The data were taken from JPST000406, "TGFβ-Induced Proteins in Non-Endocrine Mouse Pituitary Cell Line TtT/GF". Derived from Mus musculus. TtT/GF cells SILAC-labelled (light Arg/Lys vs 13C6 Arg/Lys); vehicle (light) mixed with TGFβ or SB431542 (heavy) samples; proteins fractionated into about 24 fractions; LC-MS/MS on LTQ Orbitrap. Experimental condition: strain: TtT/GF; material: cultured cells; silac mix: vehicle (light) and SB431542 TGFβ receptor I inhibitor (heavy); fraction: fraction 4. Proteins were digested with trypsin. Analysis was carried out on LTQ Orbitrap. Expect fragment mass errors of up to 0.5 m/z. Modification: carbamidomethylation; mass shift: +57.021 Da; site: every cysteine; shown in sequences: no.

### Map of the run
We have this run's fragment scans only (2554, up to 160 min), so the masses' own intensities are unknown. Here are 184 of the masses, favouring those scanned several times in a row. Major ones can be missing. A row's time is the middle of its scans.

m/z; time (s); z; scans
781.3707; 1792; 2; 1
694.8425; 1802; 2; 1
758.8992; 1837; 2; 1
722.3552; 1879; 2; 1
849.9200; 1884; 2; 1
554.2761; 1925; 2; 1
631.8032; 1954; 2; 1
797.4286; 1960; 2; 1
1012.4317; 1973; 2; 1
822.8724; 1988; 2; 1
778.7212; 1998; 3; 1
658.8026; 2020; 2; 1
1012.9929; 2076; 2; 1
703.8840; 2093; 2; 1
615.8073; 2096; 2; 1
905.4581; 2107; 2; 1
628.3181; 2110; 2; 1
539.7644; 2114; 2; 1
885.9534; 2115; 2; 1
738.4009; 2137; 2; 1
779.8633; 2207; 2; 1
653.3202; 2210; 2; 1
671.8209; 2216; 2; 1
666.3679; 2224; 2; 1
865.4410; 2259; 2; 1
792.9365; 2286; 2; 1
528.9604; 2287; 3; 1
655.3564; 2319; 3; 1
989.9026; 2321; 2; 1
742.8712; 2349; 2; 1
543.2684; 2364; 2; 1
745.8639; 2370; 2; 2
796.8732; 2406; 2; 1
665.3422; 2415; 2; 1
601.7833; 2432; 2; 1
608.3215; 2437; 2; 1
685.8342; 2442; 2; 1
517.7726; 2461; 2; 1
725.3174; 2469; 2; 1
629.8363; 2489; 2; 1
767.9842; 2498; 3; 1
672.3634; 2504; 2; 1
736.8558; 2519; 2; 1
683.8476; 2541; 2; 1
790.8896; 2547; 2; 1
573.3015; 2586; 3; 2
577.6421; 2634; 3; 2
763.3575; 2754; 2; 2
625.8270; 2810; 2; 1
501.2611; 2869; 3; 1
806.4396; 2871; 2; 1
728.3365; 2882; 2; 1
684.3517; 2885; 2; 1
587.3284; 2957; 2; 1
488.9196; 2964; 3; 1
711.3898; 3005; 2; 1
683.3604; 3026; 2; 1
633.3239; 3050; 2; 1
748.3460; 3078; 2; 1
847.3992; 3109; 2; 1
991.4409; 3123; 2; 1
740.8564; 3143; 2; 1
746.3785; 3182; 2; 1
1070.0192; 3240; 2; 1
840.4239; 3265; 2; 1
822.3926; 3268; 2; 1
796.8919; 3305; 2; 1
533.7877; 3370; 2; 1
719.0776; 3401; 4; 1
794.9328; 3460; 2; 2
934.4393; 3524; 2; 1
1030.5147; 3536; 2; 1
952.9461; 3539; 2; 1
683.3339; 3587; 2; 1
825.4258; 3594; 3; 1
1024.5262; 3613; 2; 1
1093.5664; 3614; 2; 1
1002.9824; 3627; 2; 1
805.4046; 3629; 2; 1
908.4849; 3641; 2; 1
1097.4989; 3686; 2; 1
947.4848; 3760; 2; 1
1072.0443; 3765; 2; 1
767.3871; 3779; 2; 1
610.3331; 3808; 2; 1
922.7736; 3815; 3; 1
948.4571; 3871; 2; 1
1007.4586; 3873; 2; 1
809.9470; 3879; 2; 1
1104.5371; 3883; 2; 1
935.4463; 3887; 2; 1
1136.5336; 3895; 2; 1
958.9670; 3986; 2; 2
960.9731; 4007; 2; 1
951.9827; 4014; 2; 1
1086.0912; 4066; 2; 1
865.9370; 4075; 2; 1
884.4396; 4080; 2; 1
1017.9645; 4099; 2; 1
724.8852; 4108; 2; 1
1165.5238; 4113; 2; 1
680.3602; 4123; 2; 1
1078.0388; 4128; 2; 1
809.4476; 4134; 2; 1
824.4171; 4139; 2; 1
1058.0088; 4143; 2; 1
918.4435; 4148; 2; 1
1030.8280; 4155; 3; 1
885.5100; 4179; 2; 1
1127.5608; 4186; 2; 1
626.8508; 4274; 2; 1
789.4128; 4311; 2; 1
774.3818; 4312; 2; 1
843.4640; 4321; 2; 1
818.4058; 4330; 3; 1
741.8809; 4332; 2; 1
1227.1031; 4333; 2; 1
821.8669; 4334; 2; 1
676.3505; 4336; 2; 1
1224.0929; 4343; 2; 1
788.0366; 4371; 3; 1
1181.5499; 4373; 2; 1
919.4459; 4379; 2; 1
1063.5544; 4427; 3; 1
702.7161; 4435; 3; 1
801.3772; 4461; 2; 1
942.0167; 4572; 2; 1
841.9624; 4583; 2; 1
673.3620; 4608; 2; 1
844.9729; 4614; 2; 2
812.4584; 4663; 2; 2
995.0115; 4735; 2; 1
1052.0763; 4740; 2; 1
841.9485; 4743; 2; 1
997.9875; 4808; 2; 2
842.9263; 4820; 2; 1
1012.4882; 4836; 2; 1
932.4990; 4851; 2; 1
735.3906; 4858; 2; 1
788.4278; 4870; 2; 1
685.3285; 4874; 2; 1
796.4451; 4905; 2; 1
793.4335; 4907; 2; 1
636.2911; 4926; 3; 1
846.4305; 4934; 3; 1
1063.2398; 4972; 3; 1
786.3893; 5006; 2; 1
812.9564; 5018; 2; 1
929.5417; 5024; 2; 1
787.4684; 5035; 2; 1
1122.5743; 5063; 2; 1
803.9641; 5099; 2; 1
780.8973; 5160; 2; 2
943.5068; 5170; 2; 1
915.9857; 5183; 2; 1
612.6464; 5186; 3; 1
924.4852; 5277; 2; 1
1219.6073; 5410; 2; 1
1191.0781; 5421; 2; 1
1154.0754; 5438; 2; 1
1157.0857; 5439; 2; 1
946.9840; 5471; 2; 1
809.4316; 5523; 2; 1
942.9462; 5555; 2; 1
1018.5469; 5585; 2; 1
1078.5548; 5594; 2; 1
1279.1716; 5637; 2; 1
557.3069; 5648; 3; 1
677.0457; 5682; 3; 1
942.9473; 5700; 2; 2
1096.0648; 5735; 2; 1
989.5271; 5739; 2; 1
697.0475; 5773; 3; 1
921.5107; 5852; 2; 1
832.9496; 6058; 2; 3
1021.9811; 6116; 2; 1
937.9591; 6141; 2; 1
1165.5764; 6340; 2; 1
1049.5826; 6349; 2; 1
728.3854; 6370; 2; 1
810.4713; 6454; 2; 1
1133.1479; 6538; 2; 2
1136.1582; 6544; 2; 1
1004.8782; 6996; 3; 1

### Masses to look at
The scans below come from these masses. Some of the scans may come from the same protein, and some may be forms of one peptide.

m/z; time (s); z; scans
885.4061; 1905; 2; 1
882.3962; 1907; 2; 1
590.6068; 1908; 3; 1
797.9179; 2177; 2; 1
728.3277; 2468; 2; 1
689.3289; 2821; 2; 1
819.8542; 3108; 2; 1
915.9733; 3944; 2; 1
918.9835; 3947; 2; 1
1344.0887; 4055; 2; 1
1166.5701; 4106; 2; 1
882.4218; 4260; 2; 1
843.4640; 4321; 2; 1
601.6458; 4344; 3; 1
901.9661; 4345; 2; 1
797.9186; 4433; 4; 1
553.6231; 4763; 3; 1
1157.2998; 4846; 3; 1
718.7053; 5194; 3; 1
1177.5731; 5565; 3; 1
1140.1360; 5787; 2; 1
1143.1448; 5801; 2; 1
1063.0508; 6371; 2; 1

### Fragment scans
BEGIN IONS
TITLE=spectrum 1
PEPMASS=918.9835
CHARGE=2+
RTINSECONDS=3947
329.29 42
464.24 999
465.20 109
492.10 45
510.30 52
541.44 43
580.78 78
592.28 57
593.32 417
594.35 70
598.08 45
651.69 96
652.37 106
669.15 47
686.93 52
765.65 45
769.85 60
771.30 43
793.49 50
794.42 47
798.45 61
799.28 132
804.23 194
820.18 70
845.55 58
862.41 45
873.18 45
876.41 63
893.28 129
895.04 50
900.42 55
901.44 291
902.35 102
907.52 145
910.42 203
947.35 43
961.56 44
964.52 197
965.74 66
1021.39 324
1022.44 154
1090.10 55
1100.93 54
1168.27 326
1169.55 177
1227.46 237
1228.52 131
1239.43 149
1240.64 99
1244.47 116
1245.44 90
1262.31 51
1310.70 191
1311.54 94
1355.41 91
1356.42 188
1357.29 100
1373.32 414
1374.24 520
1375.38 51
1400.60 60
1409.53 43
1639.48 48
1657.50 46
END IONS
Best match: QLGEVAAFGGSNIEPSVR(+6) (confident)
Assigned peaks: 464.24 = y4 | 465.20 = y4 M+1 | 510.30 = b5-NH3 | 593.32 = y5 | 594.35 = y5 M+1 | 598.08 = b6 | 652.37 = b7-NH3 | 669.15 = b7 | 769.85 = y15^2+ | 799.28 = b8-NH3 | 820.18 = y7 | 873.18 = b9 | 907.52 = y8 | 947.35 = y9-NH3 | 964.52 = y9 | 1021.39 = y10 | 1022.44 = y10 M+1 | 1168.27 = y11 | 1227.46 = b13-NH3 | 1228.52 = b13-NH3 M+1 | 1239.43 = y12 | 1244.47 = b13 | 1245.44 = b13 M+1 | 1310.70 = y13 | 1311.54 = y13 M+1 | 1355.41 = b14-H2O | 1356.42 = b14-NH3 | 1357.29 = b14-NH3 M+1 | 1373.32 = b14 | 1409.53 = y14

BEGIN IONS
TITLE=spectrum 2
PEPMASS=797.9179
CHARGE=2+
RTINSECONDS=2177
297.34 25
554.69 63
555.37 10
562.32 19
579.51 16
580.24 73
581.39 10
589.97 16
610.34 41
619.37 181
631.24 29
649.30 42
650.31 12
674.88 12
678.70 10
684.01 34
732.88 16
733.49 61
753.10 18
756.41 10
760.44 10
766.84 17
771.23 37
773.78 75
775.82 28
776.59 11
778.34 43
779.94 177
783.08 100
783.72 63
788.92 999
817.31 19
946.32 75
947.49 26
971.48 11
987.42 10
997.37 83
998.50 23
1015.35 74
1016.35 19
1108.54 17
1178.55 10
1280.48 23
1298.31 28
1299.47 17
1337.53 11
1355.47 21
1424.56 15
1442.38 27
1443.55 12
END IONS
Best match: EVEER(+6)PAPTPWGSK(+6) (confident)
Assigned peaks: 554.69 = y10^2+ | 580.24 = y5 | 581.39 = y5 M+1 | 610.34 = y11-H2O^2+ | 619.37 = y11^2+ | 631.24 = b5-H2O | 649.30 = b5 | 650.31 = b5 M+1 | 684.01 = y12^2+ | 733.49 = y13^2+ | 778.34 = y7 | 788.92 = precursor-H2O^2+ | 817.31 = b7 | 946.32 = y9 | 947.49 = y9 M+1 | 997.37 = b9-H2O | 1015.35 = b9 | 1016.35 = b9 M+1 | 1280.48 = b11-H2O | 1298.31 = b11 | 1299.47 = b11 M+1 | 1355.47 = b12 | 1442.38 = b13 | 1443.55 = b13 M+1

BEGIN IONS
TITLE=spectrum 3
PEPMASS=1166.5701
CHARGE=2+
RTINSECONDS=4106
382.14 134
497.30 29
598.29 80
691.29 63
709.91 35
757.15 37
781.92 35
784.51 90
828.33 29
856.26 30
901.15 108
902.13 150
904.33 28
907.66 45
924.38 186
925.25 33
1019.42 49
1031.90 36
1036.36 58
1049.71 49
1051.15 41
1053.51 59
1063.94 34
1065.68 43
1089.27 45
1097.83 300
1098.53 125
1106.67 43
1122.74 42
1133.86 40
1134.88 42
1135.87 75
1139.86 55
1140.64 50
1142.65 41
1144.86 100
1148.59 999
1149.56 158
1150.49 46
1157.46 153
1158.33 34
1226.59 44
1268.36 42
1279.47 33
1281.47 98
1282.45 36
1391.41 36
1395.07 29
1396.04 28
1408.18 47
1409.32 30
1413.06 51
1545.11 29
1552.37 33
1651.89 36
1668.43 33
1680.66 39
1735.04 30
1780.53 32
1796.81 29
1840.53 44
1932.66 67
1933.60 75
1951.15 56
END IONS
Best match: HPSAVTACNLDLENLVTDSNR(+6) (confident)
Assigned peaks: 382.14 = y3 | 497.30 = y4 | 598.29 = y5 | 924.38 = y8 | 925.25 = y8 M+1 | 1049.71 = y19^2+ | 1053.51 = y9 | 1097.83 = y20^2+ | 1148.59 = b11-H2O or y10-H2O | 1157.46 = precursor-H2O^2+ | 1279.47 = b12 | 1281.47 = y11 | 1282.45 = y11 M+1

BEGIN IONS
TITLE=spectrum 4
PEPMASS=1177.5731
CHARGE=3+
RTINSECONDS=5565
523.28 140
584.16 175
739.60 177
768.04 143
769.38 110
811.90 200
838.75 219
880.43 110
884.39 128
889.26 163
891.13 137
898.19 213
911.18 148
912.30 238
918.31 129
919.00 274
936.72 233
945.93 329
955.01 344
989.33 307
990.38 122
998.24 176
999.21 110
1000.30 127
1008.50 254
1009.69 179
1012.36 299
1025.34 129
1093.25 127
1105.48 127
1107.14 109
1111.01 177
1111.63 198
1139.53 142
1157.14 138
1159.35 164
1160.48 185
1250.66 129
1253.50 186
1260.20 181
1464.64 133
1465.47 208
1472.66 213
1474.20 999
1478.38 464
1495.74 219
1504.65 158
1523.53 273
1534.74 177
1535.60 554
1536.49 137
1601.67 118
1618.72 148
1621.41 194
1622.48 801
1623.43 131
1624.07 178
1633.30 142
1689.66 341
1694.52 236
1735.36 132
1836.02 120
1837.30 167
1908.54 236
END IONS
Best match: CPAGVVPACHNSEDTVTISGPQAAVNEFVEQLK(+6) (confident)
Assigned peaks: 523.28 = y4 | 584.16 = b6 | 769.38 = y6 | 811.90 = y15^2+ | 838.75 = b16-H2O^2+ | 889.26 = b17-H2O^2+ | 898.19 = y7 or b17^2+ | 912.30 = b9 | 919.00 = y17^2+ | 945.93 = b18-H2O^2+ | 955.01 = b18^2+ | 989.33 = b19-H2O^2+ | 998.24 = b19^2+ | 1012.36 = y8 | 1111.63 = y9 | 1139.53 = b22^2+ | 1253.50 = y11 | 1260.20 = b25^2+ | 1474.20 = y27^2+ | 1478.38 = y13 | 1495.74 = b29-H2O^2+ | 1504.65 = b29^2+ | 1523.53 = y28^2+ | 1535.60 = y14 | 1536.49 = y14 M+1 | 1601.67 = y30^2+ | 1622.48 = y15 | 1623.43 = y15 M+1 | 1624.07 = b31-H2O^2+ | 1633.30 = b31^2+ | 1689.66 = b32^2+ | 1694.52 = b16 | 1908.54 = b18

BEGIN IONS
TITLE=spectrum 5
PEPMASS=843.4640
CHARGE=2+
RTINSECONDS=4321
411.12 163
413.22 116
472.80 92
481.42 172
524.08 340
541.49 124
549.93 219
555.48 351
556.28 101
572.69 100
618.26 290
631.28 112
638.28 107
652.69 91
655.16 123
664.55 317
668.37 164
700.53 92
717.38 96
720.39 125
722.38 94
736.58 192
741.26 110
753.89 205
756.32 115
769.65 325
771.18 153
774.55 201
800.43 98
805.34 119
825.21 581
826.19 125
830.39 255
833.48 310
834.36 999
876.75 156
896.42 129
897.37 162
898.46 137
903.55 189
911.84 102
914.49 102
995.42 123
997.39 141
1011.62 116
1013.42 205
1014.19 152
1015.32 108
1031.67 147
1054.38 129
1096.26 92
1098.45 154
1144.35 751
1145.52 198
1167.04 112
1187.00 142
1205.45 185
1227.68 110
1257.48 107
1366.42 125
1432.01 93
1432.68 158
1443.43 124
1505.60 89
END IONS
Best match: ELDAIIQEGVHNITK(+6) (confident)
Assigned peaks: 411.12 = b4-H2O | 481.42 = y4 | 524.08 = b5-H2O | 618.26 = y5 | 655.16 = b6 | 664.55 = y12^2+ | 717.38 = y6 | 722.38 = y13^2+ | 774.55 = y7 | 834.36 = precursor-H2O^2+ | 903.55 = y8 | 1031.67 = y9 | 1144.35 = y10 | 1145.52 = y10 M+1 | 1205.45 = b11 | 1257.48 = y11 | 1432.68 = b13

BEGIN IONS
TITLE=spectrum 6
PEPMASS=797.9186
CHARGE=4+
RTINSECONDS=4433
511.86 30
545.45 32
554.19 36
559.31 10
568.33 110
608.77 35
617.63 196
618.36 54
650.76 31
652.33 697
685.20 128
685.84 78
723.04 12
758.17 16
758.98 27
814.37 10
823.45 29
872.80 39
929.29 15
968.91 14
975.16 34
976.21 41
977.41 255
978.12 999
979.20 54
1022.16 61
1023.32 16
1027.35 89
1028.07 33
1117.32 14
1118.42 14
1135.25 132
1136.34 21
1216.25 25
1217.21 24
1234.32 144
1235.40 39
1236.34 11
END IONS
Best match: YASICQQNGIVPIVEPEILPDGDHDLK(+6)R(+6) (fairly confident)
Assigned peaks: 568.33 = b10^2+ | 617.63 = b11^2+ | 652.33 = y17^3+ | 685.20 = y18^3+ | 758.98 = y13^2+ | 823.45 = y14^2+ | 872.80 = y15^2+ | 978.12 = y17^2+ | 1022.16 = b9 | 1023.32 = b9 M+1 | 1027.35 = y18^2+ | 1135.25 = b10 | 1136.34 = b10 M+1 | 1234.32 = b11 | 1235.40 = b11 M+1

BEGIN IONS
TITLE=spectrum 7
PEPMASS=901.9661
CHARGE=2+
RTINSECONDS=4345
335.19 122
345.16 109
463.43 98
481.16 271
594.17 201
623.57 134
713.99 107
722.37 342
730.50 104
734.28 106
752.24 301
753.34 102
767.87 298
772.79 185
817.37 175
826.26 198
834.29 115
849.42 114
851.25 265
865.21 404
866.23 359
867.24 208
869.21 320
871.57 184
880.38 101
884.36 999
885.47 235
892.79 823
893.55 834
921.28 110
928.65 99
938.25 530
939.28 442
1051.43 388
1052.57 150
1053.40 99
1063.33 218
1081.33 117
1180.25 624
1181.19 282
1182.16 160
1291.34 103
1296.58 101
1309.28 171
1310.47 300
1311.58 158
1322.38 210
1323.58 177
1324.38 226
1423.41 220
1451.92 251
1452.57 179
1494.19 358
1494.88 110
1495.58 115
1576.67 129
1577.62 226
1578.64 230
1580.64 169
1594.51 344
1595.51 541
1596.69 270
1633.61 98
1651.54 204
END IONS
Best match: HATALEELSEQLEQAK(+6) (confident)
Assigned peaks: 481.16 = y4 | 594.17 = y5 | 722.37 = y6 | 734.28 = b7-H2O | 752.24 = b7 | 753.34 = b7 M+1 | 834.29 = y7-NH3 | 851.25 = y7 | 865.21 = b8 | 892.79 = precursor-H2O^2+ | 921.28 = y8-NH3 | 938.25 = y8 | 1051.43 = y9 | 1052.57 = y9 M+1 | 1063.33 = b10-H2O | 1081.33 = b10 | 1180.25 = y10 | 1181.19 = y10 M+1 | 1309.28 = y11 | 1322.38 = b12 | 1323.58 = b12 M+1 | 1576.67 = y14-H2O | 1577.62 = y14-NH3 | 1578.64 = y14-NH3 M+1 | 1594.51 = y14 | 1633.61 = b15-NH3

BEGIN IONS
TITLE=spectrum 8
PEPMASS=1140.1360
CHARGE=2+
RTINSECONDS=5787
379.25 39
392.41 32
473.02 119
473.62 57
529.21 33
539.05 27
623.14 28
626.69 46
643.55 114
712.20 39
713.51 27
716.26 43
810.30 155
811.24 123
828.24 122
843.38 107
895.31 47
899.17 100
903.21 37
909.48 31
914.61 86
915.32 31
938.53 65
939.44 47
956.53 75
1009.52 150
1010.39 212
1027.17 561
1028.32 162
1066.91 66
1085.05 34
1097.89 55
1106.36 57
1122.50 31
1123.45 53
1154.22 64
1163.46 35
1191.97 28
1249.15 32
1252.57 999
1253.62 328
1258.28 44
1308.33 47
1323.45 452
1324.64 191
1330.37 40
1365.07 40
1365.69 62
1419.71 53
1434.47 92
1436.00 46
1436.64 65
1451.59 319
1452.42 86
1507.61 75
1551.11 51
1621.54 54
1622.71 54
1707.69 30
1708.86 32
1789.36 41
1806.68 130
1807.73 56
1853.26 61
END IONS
Best match: NTLVTEAVQAPQLAAEAVNVIK (confident)
Assigned peaks: 473.02 = y4 | 529.21 = b5 | 626.69 = y12^2+ | 643.55 = y6 | 712.20 = b7-NH3 | 810.30 = b8-H2O | 828.24 = b8 | 843.38 = y8 | 914.61 = y9 | 1009.52 = y10-H2O or b10-H2O | 1010.39 = b10-NH3 or y10-NH3 | 1027.17 = b10 or y10 | 1106.36 = b11-H2O | 1252.57 = y12 | 1253.62 = y12 M+1 | 1323.45 = y13 | 1324.64 = y13 M+1 | 1365.69 = b13 | 1419.71 = b14-NH3 | 1434.47 = y14-NH3 | 1436.64 = b14 | 1451.59 = y14 | 1452.42 = y14 M+1 | 1507.61 = b15 | 1621.54 = y16 | 1622.71 = y16 M+1 | 1707.69 = b17 | 1708.86 = b17 M+1 | 1806.68 = b18 | 1807.73 = b18 M+1

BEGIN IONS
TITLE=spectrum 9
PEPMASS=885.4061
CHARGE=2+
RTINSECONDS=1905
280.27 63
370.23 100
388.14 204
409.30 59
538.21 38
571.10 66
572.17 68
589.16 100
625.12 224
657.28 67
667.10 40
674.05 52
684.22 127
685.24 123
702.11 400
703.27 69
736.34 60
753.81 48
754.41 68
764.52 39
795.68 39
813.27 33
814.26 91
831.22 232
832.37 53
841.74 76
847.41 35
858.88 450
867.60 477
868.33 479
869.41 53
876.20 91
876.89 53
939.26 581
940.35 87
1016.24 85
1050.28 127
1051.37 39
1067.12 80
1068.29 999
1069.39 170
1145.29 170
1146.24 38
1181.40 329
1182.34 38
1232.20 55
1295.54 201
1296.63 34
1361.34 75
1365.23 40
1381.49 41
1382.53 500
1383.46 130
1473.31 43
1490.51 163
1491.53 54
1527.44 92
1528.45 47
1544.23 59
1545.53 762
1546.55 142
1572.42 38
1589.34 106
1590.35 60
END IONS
Best match: SHYSNIEANESEEVR(+6) (confident)
Assigned peaks: 388.14 = b3 | 538.21 = y4 | 571.10 = b5-H2O | 572.17 = b5-NH3 | 589.16 = b5 | 625.12 = y5 | 684.22 = b6-H2O | 702.11 = b6 | 703.27 = b6 M+1 | 736.34 = y6-H2O | 813.27 = b7-H2O | 814.26 = b7-NH3 | 831.22 = b7 | 832.37 = b7 M+1 | 841.74 = y14^2+ | 868.33 = y7 | 869.41 = y7 M+1 | 876.20 = precursor-H2O^2+ | 939.26 = y8 | 940.35 = y8 M+1 | 1016.24 = b9 | 1050.28 = y9-H2O | 1068.29 = y9 | 1069.39 = y9 M+1 | 1145.29 = b10 | 1146.24 = b10 M+1 | 1181.40 = y10 | 1182.34 = y10 M+1 | 1295.54 = y11 | 1296.63 = y11 M+1 | 1361.34 = b12 | 1382.53 = y12 | 1383.46 = y12 M+1 | 1490.51 = b13 | 1491.53 = b13 M+1 | 1527.44 = y13-H2O | 1545.53 = y13 | 1546.55 = y13 M+1 | 1572.42 = b14-NH3

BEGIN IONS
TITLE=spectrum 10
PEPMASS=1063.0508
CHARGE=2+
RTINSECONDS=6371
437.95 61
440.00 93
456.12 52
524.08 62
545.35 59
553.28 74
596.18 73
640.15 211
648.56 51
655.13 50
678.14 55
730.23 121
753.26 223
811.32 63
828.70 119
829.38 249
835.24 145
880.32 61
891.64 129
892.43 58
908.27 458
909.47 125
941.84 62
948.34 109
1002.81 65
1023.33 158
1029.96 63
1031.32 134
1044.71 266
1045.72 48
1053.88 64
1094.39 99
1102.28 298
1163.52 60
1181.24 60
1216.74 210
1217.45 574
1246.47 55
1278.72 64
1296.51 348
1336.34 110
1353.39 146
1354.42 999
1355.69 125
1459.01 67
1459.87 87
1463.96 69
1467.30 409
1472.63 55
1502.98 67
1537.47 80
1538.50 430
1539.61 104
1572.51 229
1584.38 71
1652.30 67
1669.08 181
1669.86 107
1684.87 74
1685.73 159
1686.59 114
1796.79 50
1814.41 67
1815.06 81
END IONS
Best match: AGTLIMALHDASDYLLESAK(+6) (confident)
Assigned peaks: 437.95 = b5-H2O | 440.00 = y4 | 456.12 = b5 | 553.28 = y5 | 640.15 = b7-H2O | 730.23 = b14^2+ | 753.26 = b8-H2O | 811.32 = y7-H2O | 829.38 = y7 | 835.24 = y15^2+ | 880.32 = a9 | 891.64 = y16^2+ | 908.27 = b9 | 948.34 = y17^2+ | 1023.33 = b10 | 1031.32 = y9 | 1053.88 = precursor-H2O^2+ | 1094.39 = b11 | 1102.28 = y10 | 1163.52 = b12-H2O | 1181.24 = b12 | 1217.45 = y11 | 1296.51 = b13 | 1336.34 = y12-H2O | 1354.42 = y12 | 1467.30 = y13 | 1538.50 = y14 | 1539.61 = y14 M+1 | 1572.51 = b15 | 1685.73 = b16 | 1686.59 = b16 M+1 | 1796.79 = b17-H2O

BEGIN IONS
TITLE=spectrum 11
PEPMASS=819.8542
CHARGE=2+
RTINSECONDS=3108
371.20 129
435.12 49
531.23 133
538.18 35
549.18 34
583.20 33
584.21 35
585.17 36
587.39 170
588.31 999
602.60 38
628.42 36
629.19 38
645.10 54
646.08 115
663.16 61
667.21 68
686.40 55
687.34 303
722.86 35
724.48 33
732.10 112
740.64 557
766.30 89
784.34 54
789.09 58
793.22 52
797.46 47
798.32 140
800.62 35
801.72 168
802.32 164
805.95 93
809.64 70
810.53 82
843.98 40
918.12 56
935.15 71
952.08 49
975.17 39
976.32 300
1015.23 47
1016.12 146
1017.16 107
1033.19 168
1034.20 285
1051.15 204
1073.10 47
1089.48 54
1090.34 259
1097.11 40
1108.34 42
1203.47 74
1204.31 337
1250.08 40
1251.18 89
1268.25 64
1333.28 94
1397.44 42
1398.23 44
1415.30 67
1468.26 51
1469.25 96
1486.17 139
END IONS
Best match: ASFENNCEVGCFAK(+6) (confident)
Assigned peaks: 371.20 = y3 | 435.12 = b4 | 531.23 = y4 | 549.18 = b5 | 588.31 = y5 | 602.60 = y10^2+ | 645.10 = b6-H2O | 646.08 = b6-NH3 | 663.16 = b6 | 667.21 = y11^2+ | 687.34 = y6 | 740.64 = y12^2+ | 784.34 = y13^2+ | 798.32 = y7-H2O | 810.53 = precursor-H2O^2+ | 935.15 = b8-NH3 | 952.08 = b8 | 976.32 = y8 | 1033.19 = b9-H2O | 1034.20 = b9-NH3 | 1051.15 = b9 | 1090.34 = y9 | 1108.34 = b10 | 1204.31 = y10 | 1251.18 = b11-NH3 | 1268.25 = b11 | 1333.28 = y11 | 1397.44 = b12-H2O | 1415.30 = b12

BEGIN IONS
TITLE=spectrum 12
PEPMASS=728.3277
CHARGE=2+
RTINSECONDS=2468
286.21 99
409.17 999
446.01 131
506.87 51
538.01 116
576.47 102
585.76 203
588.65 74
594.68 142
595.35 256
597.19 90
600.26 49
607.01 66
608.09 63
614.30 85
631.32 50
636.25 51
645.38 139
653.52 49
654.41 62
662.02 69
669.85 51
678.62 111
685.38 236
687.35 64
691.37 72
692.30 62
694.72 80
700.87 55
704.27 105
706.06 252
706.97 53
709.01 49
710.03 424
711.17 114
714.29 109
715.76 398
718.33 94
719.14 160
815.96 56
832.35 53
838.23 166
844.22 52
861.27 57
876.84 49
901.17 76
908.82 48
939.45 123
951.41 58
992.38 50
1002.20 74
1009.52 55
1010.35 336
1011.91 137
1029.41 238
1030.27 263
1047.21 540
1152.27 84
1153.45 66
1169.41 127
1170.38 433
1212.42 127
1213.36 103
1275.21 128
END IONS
Best match: VWCATNEGEPMR(+6) (confident)
Assigned peaks: 286.21 = b2 | 409.17 = y3 | 446.01 = b3 | 538.01 = y4 | 585.76 = y10^2+ | 595.35 = y5 | 600.26 = b5-H2O | 678.62 = y11^2+ | 714.29 = b6-H2O | 719.14 = precursor-H2O^2+ | 838.23 = y7 | 844.22 = b7-NH3 | 861.27 = b7 | 901.17 = b8-NH3 | 939.45 = y8 | 992.38 = y9-H2O | 1010.35 = y9 | 1029.41 = b9-H2O | 1030.27 = b9-NH3 | 1047.21 = b9 | 1152.27 = y10-H2O | 1170.38 = y10 | 1275.21 = b11

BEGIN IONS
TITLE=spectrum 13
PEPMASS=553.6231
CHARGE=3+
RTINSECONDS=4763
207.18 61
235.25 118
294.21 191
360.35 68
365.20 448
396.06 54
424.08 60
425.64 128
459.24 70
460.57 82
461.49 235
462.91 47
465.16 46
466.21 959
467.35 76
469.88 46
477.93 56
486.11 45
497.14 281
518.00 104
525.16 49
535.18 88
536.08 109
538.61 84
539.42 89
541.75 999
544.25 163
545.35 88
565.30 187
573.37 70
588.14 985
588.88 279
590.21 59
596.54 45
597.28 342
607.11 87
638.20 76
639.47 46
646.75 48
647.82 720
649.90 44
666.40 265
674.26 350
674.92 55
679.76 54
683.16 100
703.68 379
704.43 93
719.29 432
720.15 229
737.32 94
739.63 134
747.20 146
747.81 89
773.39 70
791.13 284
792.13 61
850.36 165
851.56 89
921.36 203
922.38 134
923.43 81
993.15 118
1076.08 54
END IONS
Best match: FSNEEIAMATVTALR(+6) (confident)
Assigned peaks: 207.18 = a2 | 294.21 = y2 | 365.20 = y3 | 396.06 = b7^2+ | 425.64 = y8-H2O^2+ | 461.49 = b8^2+ or y9-H2O^2+ | 466.21 = y4 | 467.35 = y4 M+1 | 497.14 = b9^2+ | 565.30 = y5 | 588.14 = b11-H2O^2+ | 590.21 = b5-NH3 | 597.28 = b11^2+ | 607.11 = b5 | 646.75 = y12-H2O^2+ | 647.82 = b12^2+ | 666.40 = y6 | 674.26 = b13-H2O^2+ | 683.16 = b13^2+ | 737.32 = y7

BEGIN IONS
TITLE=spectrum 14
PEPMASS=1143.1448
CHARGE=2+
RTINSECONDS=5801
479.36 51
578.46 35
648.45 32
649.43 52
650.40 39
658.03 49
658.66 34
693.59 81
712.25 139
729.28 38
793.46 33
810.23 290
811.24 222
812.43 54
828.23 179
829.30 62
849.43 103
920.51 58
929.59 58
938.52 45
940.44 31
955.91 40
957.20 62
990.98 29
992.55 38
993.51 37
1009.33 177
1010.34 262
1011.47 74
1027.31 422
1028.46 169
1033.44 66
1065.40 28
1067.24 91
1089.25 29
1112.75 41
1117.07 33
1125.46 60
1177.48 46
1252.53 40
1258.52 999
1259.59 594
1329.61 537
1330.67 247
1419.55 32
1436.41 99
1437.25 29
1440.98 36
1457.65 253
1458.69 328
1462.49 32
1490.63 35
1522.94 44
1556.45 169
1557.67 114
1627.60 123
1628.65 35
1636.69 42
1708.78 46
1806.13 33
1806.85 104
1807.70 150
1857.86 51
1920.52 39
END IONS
Compared with scan 8, the neutral mass is about 6.02 Da heavier. The peaks in common include that scan's b8, b14 and b18. Shifted by that mass: that scan's y6 to 649.43, y8 to 849.43, y12 to 1258.52, y13 to 1329.61, y14 to 1457.65.
Best match: NTLVTEAVQAPQLAAEAVNVIK(+6) (confident)
Assigned peaks: 649.43 = y6 | 658.03 = b6 | 712.25 = b7-NH3 | 810.23 = b8-H2O | 828.23 = b8 | 829.30 = b8 M+1 | 849.43 = y8 | 1009.33 = b10-H2O | 1010.34 = b10-NH3 | 1011.47 = b10-NH3 M+1 | 1027.31 = b10 | 1028.46 = b10 M+1 | 1033.44 = y10 | 1252.53 = b12 | 1258.52 = y12 | 1259.59 = y12 M+1 | 1329.61 = y13 | 1330.67 = y13 M+1 | 1419.55 = b14-NH3 | 1436.41 = b14 | 1437.25 = b14 M+1 | 1457.65 = y14 | 1490.63 = b15-NH3 | 1627.60 = y16 | 1628.65 = y16 M+1 | 1636.69 = b16 | 1806.85 = b18 | 1857.86 = y18

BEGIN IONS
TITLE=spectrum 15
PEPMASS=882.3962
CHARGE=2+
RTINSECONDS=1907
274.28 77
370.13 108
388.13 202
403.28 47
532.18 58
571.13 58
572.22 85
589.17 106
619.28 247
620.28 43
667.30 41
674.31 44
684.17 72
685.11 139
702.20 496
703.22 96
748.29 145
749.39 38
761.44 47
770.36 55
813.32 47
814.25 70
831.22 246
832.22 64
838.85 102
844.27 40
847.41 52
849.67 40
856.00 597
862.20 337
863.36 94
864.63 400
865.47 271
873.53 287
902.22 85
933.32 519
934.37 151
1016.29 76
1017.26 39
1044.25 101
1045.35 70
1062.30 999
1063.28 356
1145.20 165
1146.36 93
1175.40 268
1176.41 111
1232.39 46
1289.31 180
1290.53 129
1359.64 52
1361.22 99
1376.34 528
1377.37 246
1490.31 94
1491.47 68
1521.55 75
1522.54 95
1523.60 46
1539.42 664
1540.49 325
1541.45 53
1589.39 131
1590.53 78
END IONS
Compared with scan 9, this peptide measures about 6.02 Da lighter. The peaks in common include scan 9's b3, b5, b6, b7, b9, b10, b12 and b13. Shifted by that mass: scan 9's y4 to 532.18, y5 to 619.28, y7 to 862.20, y8 to 933.32, y9 to 1062.30.
Best match: SHYSNIEANESEEVR (confident)
Assigned peaks: 274.28 = y2 | 370.13 = b3-H2O | 388.13 = b3 | 403.28 = y3 | 532.18 = y4 | 571.13 = b5-H2O | 572.22 = b5-NH3 | 589.17 = b5 | 619.28 = y5 | 620.28 = y5 M+1 | 674.31 = a6 | 684.17 = b6-H2O | 685.11 = b6-NH3 | 702.20 = b6 | 703.22 = b6 M+1 | 748.29 = y6 | 749.39 = y6 M+1 | 770.36 = y13^2+ | 813.32 = b7-H2O | 814.25 = b7-NH3 | 831.22 = b7 | 832.22 = b7 M+1 | 838.85 = y14^2+ | 844.27 = y7-H2O | 862.20 = y7 | 863.36 = y7 M+1 | 873.53 = precursor-H2O^2+ | 902.22 = b8 | 933.32 = y8 | 934.37 = y8 M+1 | 1016.29 = b9 | 1017.26 = b9 M+1 | 1044.25 = y9-H2O | 1062.30 = y9 | 1063.28 = y9 M+1 | 1145.20 = b10 | 1146.36 = b10 M+1 | 1175.40 = y10 | 1176.41 = y10 M+1 | 1232.39 = b11 | 1289.31 = y11 | 1359.64 = y12-NH3 | 1361.22 = b12 | 1376.34 = y12 | 1377.37 = y12 M+1 | 1490.31 = b13 | 1491.47 = b13 M+1 | 1521.55 = y13-H2O | 1522.54 = y13-NH3 | 1523.60 = y13-NH3 M+1 | 1539.42 = y13 | 1540.49 = y13 M+1 | 1589.39 = b14 | 1590.53 = b14 M+1

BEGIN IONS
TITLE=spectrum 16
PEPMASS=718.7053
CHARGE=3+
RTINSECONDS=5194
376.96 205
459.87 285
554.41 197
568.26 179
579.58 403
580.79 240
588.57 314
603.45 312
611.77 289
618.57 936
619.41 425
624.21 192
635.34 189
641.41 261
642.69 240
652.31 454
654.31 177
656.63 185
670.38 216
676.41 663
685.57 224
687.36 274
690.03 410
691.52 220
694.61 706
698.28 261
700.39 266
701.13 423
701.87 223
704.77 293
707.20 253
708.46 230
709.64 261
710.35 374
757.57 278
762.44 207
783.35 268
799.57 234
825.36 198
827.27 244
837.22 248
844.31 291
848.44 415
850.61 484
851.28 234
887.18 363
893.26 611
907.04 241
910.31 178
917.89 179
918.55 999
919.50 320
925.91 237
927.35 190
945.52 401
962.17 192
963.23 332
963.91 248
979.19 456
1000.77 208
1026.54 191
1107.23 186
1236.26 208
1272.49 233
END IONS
Best match: LWYCDLQQEPNGITGILK(+6) (tentative)
Assigned peaks: 459.87 = y9^2+ | 588.57 = y11^2+ | 618.57 = b9^2+ | 652.31 = y12^2+ | 851.28 = b6 | 918.55 = y9 | 919.50 = y9 M+1

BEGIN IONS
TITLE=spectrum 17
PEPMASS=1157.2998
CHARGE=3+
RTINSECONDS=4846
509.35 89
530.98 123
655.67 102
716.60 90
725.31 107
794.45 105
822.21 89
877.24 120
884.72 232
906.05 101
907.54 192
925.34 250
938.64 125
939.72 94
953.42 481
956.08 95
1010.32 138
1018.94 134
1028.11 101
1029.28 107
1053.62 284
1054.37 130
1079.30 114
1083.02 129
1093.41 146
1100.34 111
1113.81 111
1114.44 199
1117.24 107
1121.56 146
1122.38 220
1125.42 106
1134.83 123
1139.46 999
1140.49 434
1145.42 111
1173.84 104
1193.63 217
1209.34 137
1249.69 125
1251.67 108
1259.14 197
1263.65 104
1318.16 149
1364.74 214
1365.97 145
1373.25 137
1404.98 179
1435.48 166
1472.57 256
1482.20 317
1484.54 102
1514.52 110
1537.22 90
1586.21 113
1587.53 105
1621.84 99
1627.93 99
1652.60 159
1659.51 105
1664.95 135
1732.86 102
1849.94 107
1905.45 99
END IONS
Best match: K(+6)PVLPALTINPTIAEGPSPTSEGASEANLVDLQK(+6) (fairly confident)
Assigned peaks: 509.35 = y4 | 725.31 = b7 | 925.34 = y18^2+ | 953.42 = y19^2+ | 1053.62 = b10 or y21^2+ | 1122.38 = y10 | 1139.46 = b23^2+ | 1193.63 = y11 | 1209.34 = y24^2+ or b25-H2O^2+ | 1251.67 = b12 | 1318.16 = b27^2+ | 1364.74 = b13 | 1373.25 = y27^2+ | 1621.84 = b16 | 1659.51 = b33^2+ or y33-H2O^2+ | 1664.95 = y16

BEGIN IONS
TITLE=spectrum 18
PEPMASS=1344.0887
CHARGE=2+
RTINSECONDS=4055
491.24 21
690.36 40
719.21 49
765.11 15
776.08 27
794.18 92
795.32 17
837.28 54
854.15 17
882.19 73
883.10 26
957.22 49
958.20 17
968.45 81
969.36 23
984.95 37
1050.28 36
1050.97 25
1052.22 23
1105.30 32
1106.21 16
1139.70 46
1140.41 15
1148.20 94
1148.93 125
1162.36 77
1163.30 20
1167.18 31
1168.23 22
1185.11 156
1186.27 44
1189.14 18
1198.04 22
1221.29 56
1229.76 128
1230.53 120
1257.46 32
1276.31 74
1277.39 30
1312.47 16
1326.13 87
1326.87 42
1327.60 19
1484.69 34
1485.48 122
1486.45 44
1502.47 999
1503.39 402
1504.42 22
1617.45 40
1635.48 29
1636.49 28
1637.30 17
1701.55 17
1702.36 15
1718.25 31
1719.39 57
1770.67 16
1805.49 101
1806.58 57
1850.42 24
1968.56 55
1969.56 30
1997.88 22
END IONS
Best match: VEYPVMYSTDPENGHMFNCIQR (confident)
Assigned peaks: 690.36 = y5 | 719.21 = b6 | 837.28 = y6 | 882.19 = b7 | 883.10 = b7 M+1 | 968.45 = y7 | 984.95 = y16^2+ | 1050.28 = y17^2+ | 1052.22 = b9-H2O | 1105.30 = y8 | 1106.21 = y8 M+1 | 1148.93 = y19^2+ | 1162.36 = y9 | 1163.30 = y9 M+1 | 1167.18 = b10-H2O | 1168.23 = b10-H2O M+1 | 1185.11 = b10 | 1186.27 = b10 M+1 | 1229.76 = y20^2+ | 1276.31 = y10 | 1277.39 = y10 M+1 | 1485.48 = y12-NH3 | 1486.45 = y12-NH3 M+1 | 1502.47 = y12 | 1503.39 = y12 M+1 | 1617.45 = y13 | 1719.39 = b15 | 1805.49 = y15 | 1806.58 = y15 M+1 | 1850.42 = b16 | 1968.56 = y16 | 1969.56 = y16 M+1 | 1997.88 = b17

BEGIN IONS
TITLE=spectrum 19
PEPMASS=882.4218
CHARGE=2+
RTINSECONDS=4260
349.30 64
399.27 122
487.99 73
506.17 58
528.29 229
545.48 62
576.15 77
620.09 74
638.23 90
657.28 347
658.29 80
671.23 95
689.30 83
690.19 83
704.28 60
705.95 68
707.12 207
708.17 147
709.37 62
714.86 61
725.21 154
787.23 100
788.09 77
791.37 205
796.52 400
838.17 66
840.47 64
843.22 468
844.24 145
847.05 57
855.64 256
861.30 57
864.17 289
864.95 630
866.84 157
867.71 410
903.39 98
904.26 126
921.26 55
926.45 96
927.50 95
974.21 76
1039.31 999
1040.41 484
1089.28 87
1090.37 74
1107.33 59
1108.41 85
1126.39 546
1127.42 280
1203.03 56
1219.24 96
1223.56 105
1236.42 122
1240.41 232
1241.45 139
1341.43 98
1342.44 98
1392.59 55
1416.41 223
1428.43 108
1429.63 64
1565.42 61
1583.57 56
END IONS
Best match: ATYSTNSPVWEEAFR(+6) (confident)
Assigned peaks: 399.27 = y3 | 506.17 = b5-H2O | 528.29 = y4 | 620.09 = b6-H2O | 638.23 = b6 | 657.28 = y5 | 658.29 = y5 M+1 | 671.23 = y11^2+ | 707.12 = b7-H2O | 714.86 = y12^2+ | 725.21 = b7 | 787.23 = y13-H2O^2+ | 796.52 = y13^2+ | 843.22 = y6 | 844.24 = y6 M+1 | 847.05 = y14^2+ | 903.39 = b9-H2O | 904.26 = b9-NH3 | 921.26 = b9 | 1039.31 = y8 | 1040.41 = y8 M+1 | 1089.28 = b10-H2O | 1107.33 = b10 | 1108.41 = y9-H2O | 1126.39 = y9 | 1127.42 = y9 M+1 | 1219.24 = b11-NH3 | 1223.56 = y10-NH3 | 1236.42 = b11 | 1240.41 = y10 | 1241.45 = y10 M+1 | 1341.43 = y11 | 1342.44 = y11 M+1 | 1428.43 = y12 | 1565.42 = b14-H2O | 1583.57 = b14

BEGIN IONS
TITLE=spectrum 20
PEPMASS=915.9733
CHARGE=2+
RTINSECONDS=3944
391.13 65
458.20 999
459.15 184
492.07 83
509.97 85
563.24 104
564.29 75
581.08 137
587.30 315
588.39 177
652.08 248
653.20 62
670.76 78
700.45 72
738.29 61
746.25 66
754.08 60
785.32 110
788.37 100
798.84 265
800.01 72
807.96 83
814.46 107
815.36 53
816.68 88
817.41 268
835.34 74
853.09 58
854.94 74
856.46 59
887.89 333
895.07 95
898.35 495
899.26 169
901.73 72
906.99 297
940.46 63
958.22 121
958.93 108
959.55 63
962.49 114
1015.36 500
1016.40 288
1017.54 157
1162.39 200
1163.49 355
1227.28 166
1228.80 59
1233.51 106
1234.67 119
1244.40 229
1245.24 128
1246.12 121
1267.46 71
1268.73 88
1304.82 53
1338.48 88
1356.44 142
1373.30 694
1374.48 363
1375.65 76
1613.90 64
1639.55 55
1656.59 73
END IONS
Compared with scan 1, this peptide measures about 6.02 Da lighter. The peaks in common include scan 1's b13 and b14. Shifted by that mass: scan 1's y4 to 458.20, y5 to 587.30, y7 to 814.46, y9 to 958.22, y10 to 1015.36.
Best match: QLGEVAAFGGSNIEPSVR (confident)
Assigned peaks: 458.20 = y4 | 459.15 = y4 M+1 | 509.97 = b5-NH3 | 581.08 = b6-NH3 | 587.30 = y5 | 652.08 = b7-NH3 | 653.20 = b7-NH3 M+1 | 700.45 = y6 | 788.37 = a8 | 814.46 = y7 | 815.36 = y7 M+1 | 856.46 = b9-NH3 | 906.99 = precursor-H2O^2+ | 940.46 = y9-H2O | 958.22 = y9 | 1015.36 = y10 | 1016.40 = y10 M+1 | 1162.39 = y11 | 1233.51 = y12 | 1244.40 = b13 | 1245.24 = b13 M+1 | 1356.44 = b14-NH3 | 1373.30 = b14 | 1374.48 = b14 M+1 | 1639.55 = b17-NH3 | 1656.59 = b17

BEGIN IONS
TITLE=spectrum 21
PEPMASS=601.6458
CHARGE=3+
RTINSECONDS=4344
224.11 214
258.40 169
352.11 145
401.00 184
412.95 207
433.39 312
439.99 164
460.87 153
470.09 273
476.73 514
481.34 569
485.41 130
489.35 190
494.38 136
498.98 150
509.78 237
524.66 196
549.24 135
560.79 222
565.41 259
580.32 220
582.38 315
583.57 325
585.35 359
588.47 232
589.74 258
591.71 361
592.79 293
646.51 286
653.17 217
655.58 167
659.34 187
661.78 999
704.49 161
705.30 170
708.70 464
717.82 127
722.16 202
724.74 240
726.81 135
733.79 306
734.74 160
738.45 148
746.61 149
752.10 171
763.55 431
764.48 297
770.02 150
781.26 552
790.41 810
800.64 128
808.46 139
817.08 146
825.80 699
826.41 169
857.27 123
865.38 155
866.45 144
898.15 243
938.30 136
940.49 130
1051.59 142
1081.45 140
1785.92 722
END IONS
The same neutral mass as scan 7, at another charge and at about the same time. Recurring here: that scan's b8, b10, y4, y8 and y9.
Best match: HATALEELSEQLEQAK(+6) (confident)
Assigned peaks: 224.11 = y2 | 352.11 = y3 | 433.39 = b8^2+ | 460.87 = y8-H2O^2+ | 470.09 = y8^2+ | 476.73 = b9^2+ | 481.34 = y4 | 494.38 = b5 | 646.51 = y11-H2O^2+ | 655.58 = y11^2+ | 661.78 = b12^2+ | 704.49 = y6-H2O | 705.30 = y6-NH3 | 717.82 = b13-NH3^2+ or b13-H2O^2+ | 726.81 = b13^2+ | 738.45 = y13-H2O^2+ | 790.41 = b14^2+ | 817.08 = b15-H2O^2+ | 825.80 = b15^2+ | 865.38 = b8 | 938.30 = y8 | 1051.59 = y9 | 1081.45 = b10

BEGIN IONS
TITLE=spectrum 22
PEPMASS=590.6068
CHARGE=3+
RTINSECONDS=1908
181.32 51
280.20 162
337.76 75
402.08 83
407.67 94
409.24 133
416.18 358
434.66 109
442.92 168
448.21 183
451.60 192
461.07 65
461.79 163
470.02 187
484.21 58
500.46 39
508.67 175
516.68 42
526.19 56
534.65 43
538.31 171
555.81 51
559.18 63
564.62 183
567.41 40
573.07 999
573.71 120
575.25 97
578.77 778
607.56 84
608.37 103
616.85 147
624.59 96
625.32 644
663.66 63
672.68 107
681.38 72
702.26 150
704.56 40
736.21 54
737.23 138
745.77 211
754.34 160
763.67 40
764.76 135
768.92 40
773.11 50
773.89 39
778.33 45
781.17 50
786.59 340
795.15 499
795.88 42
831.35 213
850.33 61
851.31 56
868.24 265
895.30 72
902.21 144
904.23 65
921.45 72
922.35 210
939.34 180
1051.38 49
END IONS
The same neutral mass as scan 9, at another charge and at about the same time. The peaks in common include scan 9's b6, b7, y4, y5, y7 and y8.
Best match: SHYSNIEANESEEVR(+6) (confident)
Assigned peaks: 280.20 = y2 | 407.67 = b7-NH3^2+ or b7-H2O^2+ | 409.24 = y3 | 416.18 = b7^2+ | 434.66 = y7^2+ | 442.92 = b8-H2O^2+ | 451.60 = b8^2+ | 470.02 = y8^2+ | 508.67 = b9^2+ | 534.65 = y9^2+ | 538.31 = y4 | 573.07 = b10^2+ | 616.85 = b11^2+ | 625.32 = y5 | 681.38 = b12^2+ | 702.26 = b6 | 745.77 = b13^2+ | 754.34 = y6 | 786.59 = b14-H2O^2+ | 795.15 = b14^2+ | 831.35 = b7 | 850.33 = y7-H2O | 868.24 = y7 | 921.45 = y8-H2O | 922.35 = y8-NH3 | 939.34 = y8

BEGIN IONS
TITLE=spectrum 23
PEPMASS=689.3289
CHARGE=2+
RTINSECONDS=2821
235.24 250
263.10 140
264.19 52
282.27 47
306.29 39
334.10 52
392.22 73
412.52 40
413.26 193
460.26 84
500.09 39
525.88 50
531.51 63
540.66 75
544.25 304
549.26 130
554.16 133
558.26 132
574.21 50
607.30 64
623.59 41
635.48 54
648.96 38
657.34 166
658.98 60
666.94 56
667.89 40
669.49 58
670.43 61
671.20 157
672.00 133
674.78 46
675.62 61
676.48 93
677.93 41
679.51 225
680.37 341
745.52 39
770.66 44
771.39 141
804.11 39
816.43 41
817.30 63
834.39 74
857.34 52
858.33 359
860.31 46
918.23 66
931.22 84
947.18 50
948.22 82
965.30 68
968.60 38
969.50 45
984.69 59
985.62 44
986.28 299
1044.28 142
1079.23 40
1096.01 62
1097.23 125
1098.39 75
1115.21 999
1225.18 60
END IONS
Best match: YVEQSNLMMEK(+6) (confident)
Assigned peaks: 235.24 = a2 | 263.10 = b2 | 282.27 = y2 | 392.22 = b3 | 413.26 = y3 | 544.25 = y4 | 549.26 = y9-H2O^2+ | 558.26 = y9^2+ | 607.30 = b5 | 657.34 = y5 | 680.37 = precursor-H2O^2+ | 771.39 = y6 | 816.43 = b7-H2O | 817.30 = b7-NH3 | 834.39 = b7 | 858.33 = y7 | 965.30 = b8 | 969.50 = y8-NH3 | 986.28 = y8

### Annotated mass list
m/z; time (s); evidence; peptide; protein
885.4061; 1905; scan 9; SHYSNIEANESEEVR(+6); Capns1
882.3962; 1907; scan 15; SHYSNIEANESEEVR; Capns1
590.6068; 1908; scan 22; SHYSNIEANESEEVR(+6); Capns1
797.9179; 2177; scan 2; EVEER(+6)PAPTPWGSK(+6); Arpc1b
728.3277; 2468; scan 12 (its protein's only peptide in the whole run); VWCATNEGEPMR(+6); Ubr4 (rests on one peptide)
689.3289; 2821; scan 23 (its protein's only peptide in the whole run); YVEQSNLMMEK(+6); Fkbp15 (rests on one peptide)
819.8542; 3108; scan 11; ASFENNCEVGCFAK(+6); Eif6
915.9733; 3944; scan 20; QLGEVAAFGGSNIEPSVR; Utrn
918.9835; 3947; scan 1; QLGEVAAFGGSNIEPSVR(+6); Utrn
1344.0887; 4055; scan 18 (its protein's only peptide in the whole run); VEYPVMYSTDPENGHMFNCIQR; Mgst3 (rests on one peptide)
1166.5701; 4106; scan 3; HPSAVTACNLDLENLVTDSNR(+6); Copg1
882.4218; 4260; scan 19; ATYSTNSPVWEEAFR(+6); Esyt1
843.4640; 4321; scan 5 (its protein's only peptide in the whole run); ELDAIIQEGVHNITK(+6); Supv3l1 (rests on one peptide)
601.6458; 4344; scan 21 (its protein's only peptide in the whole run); HATALEELSEQLEQAK(+6); Myh10 (rests on one peptide)
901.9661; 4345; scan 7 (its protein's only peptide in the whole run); HATALEELSEQLEQAK(+6); Myh10 (rests on one peptide)
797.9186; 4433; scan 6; YASICQQNGIVPIVEPEILPDGDHDLK(+6)R(+6); Aldoa (or a close relative)
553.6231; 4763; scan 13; FSNEEIAMATVTALR(+6); Aldoa
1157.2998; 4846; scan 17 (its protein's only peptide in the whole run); K(+6)PVLPALTINPTIAEGPSPTSEGASEANLVDLQK(+6); Map2k2 (rests on one peptide)
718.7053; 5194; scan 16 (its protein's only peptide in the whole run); LWYCDLQQEPNGITGILK(+6) (uncertain); Prep, if the peptide is right (rests on one peptide)
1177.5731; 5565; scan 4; CPAGVVPACHNSEDTVTISGPQAAVNEFVEQLK(+6); Fasn
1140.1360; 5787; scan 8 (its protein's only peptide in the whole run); NTLVTEAVQAPQLAAEAVNVIK; Dkc1 (rests on one peptide)
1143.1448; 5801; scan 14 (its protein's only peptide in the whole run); NTLVTEAVQAPQLAAEAVNVIK(+6); Dkc1 (rests on one peptide)
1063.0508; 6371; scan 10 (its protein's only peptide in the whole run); AGTLIMALHDASDYLLESAK(+6); Cers2 (rests on one peptide)

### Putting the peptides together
- Scans 6 and 13: 2 peptides of Fructose-bisphosphate aldolase A (Aldoa, P05064). These scans cover residues 174-201 and 244-258 of its 364 residues. 1 of the peptides could also come from a close relative.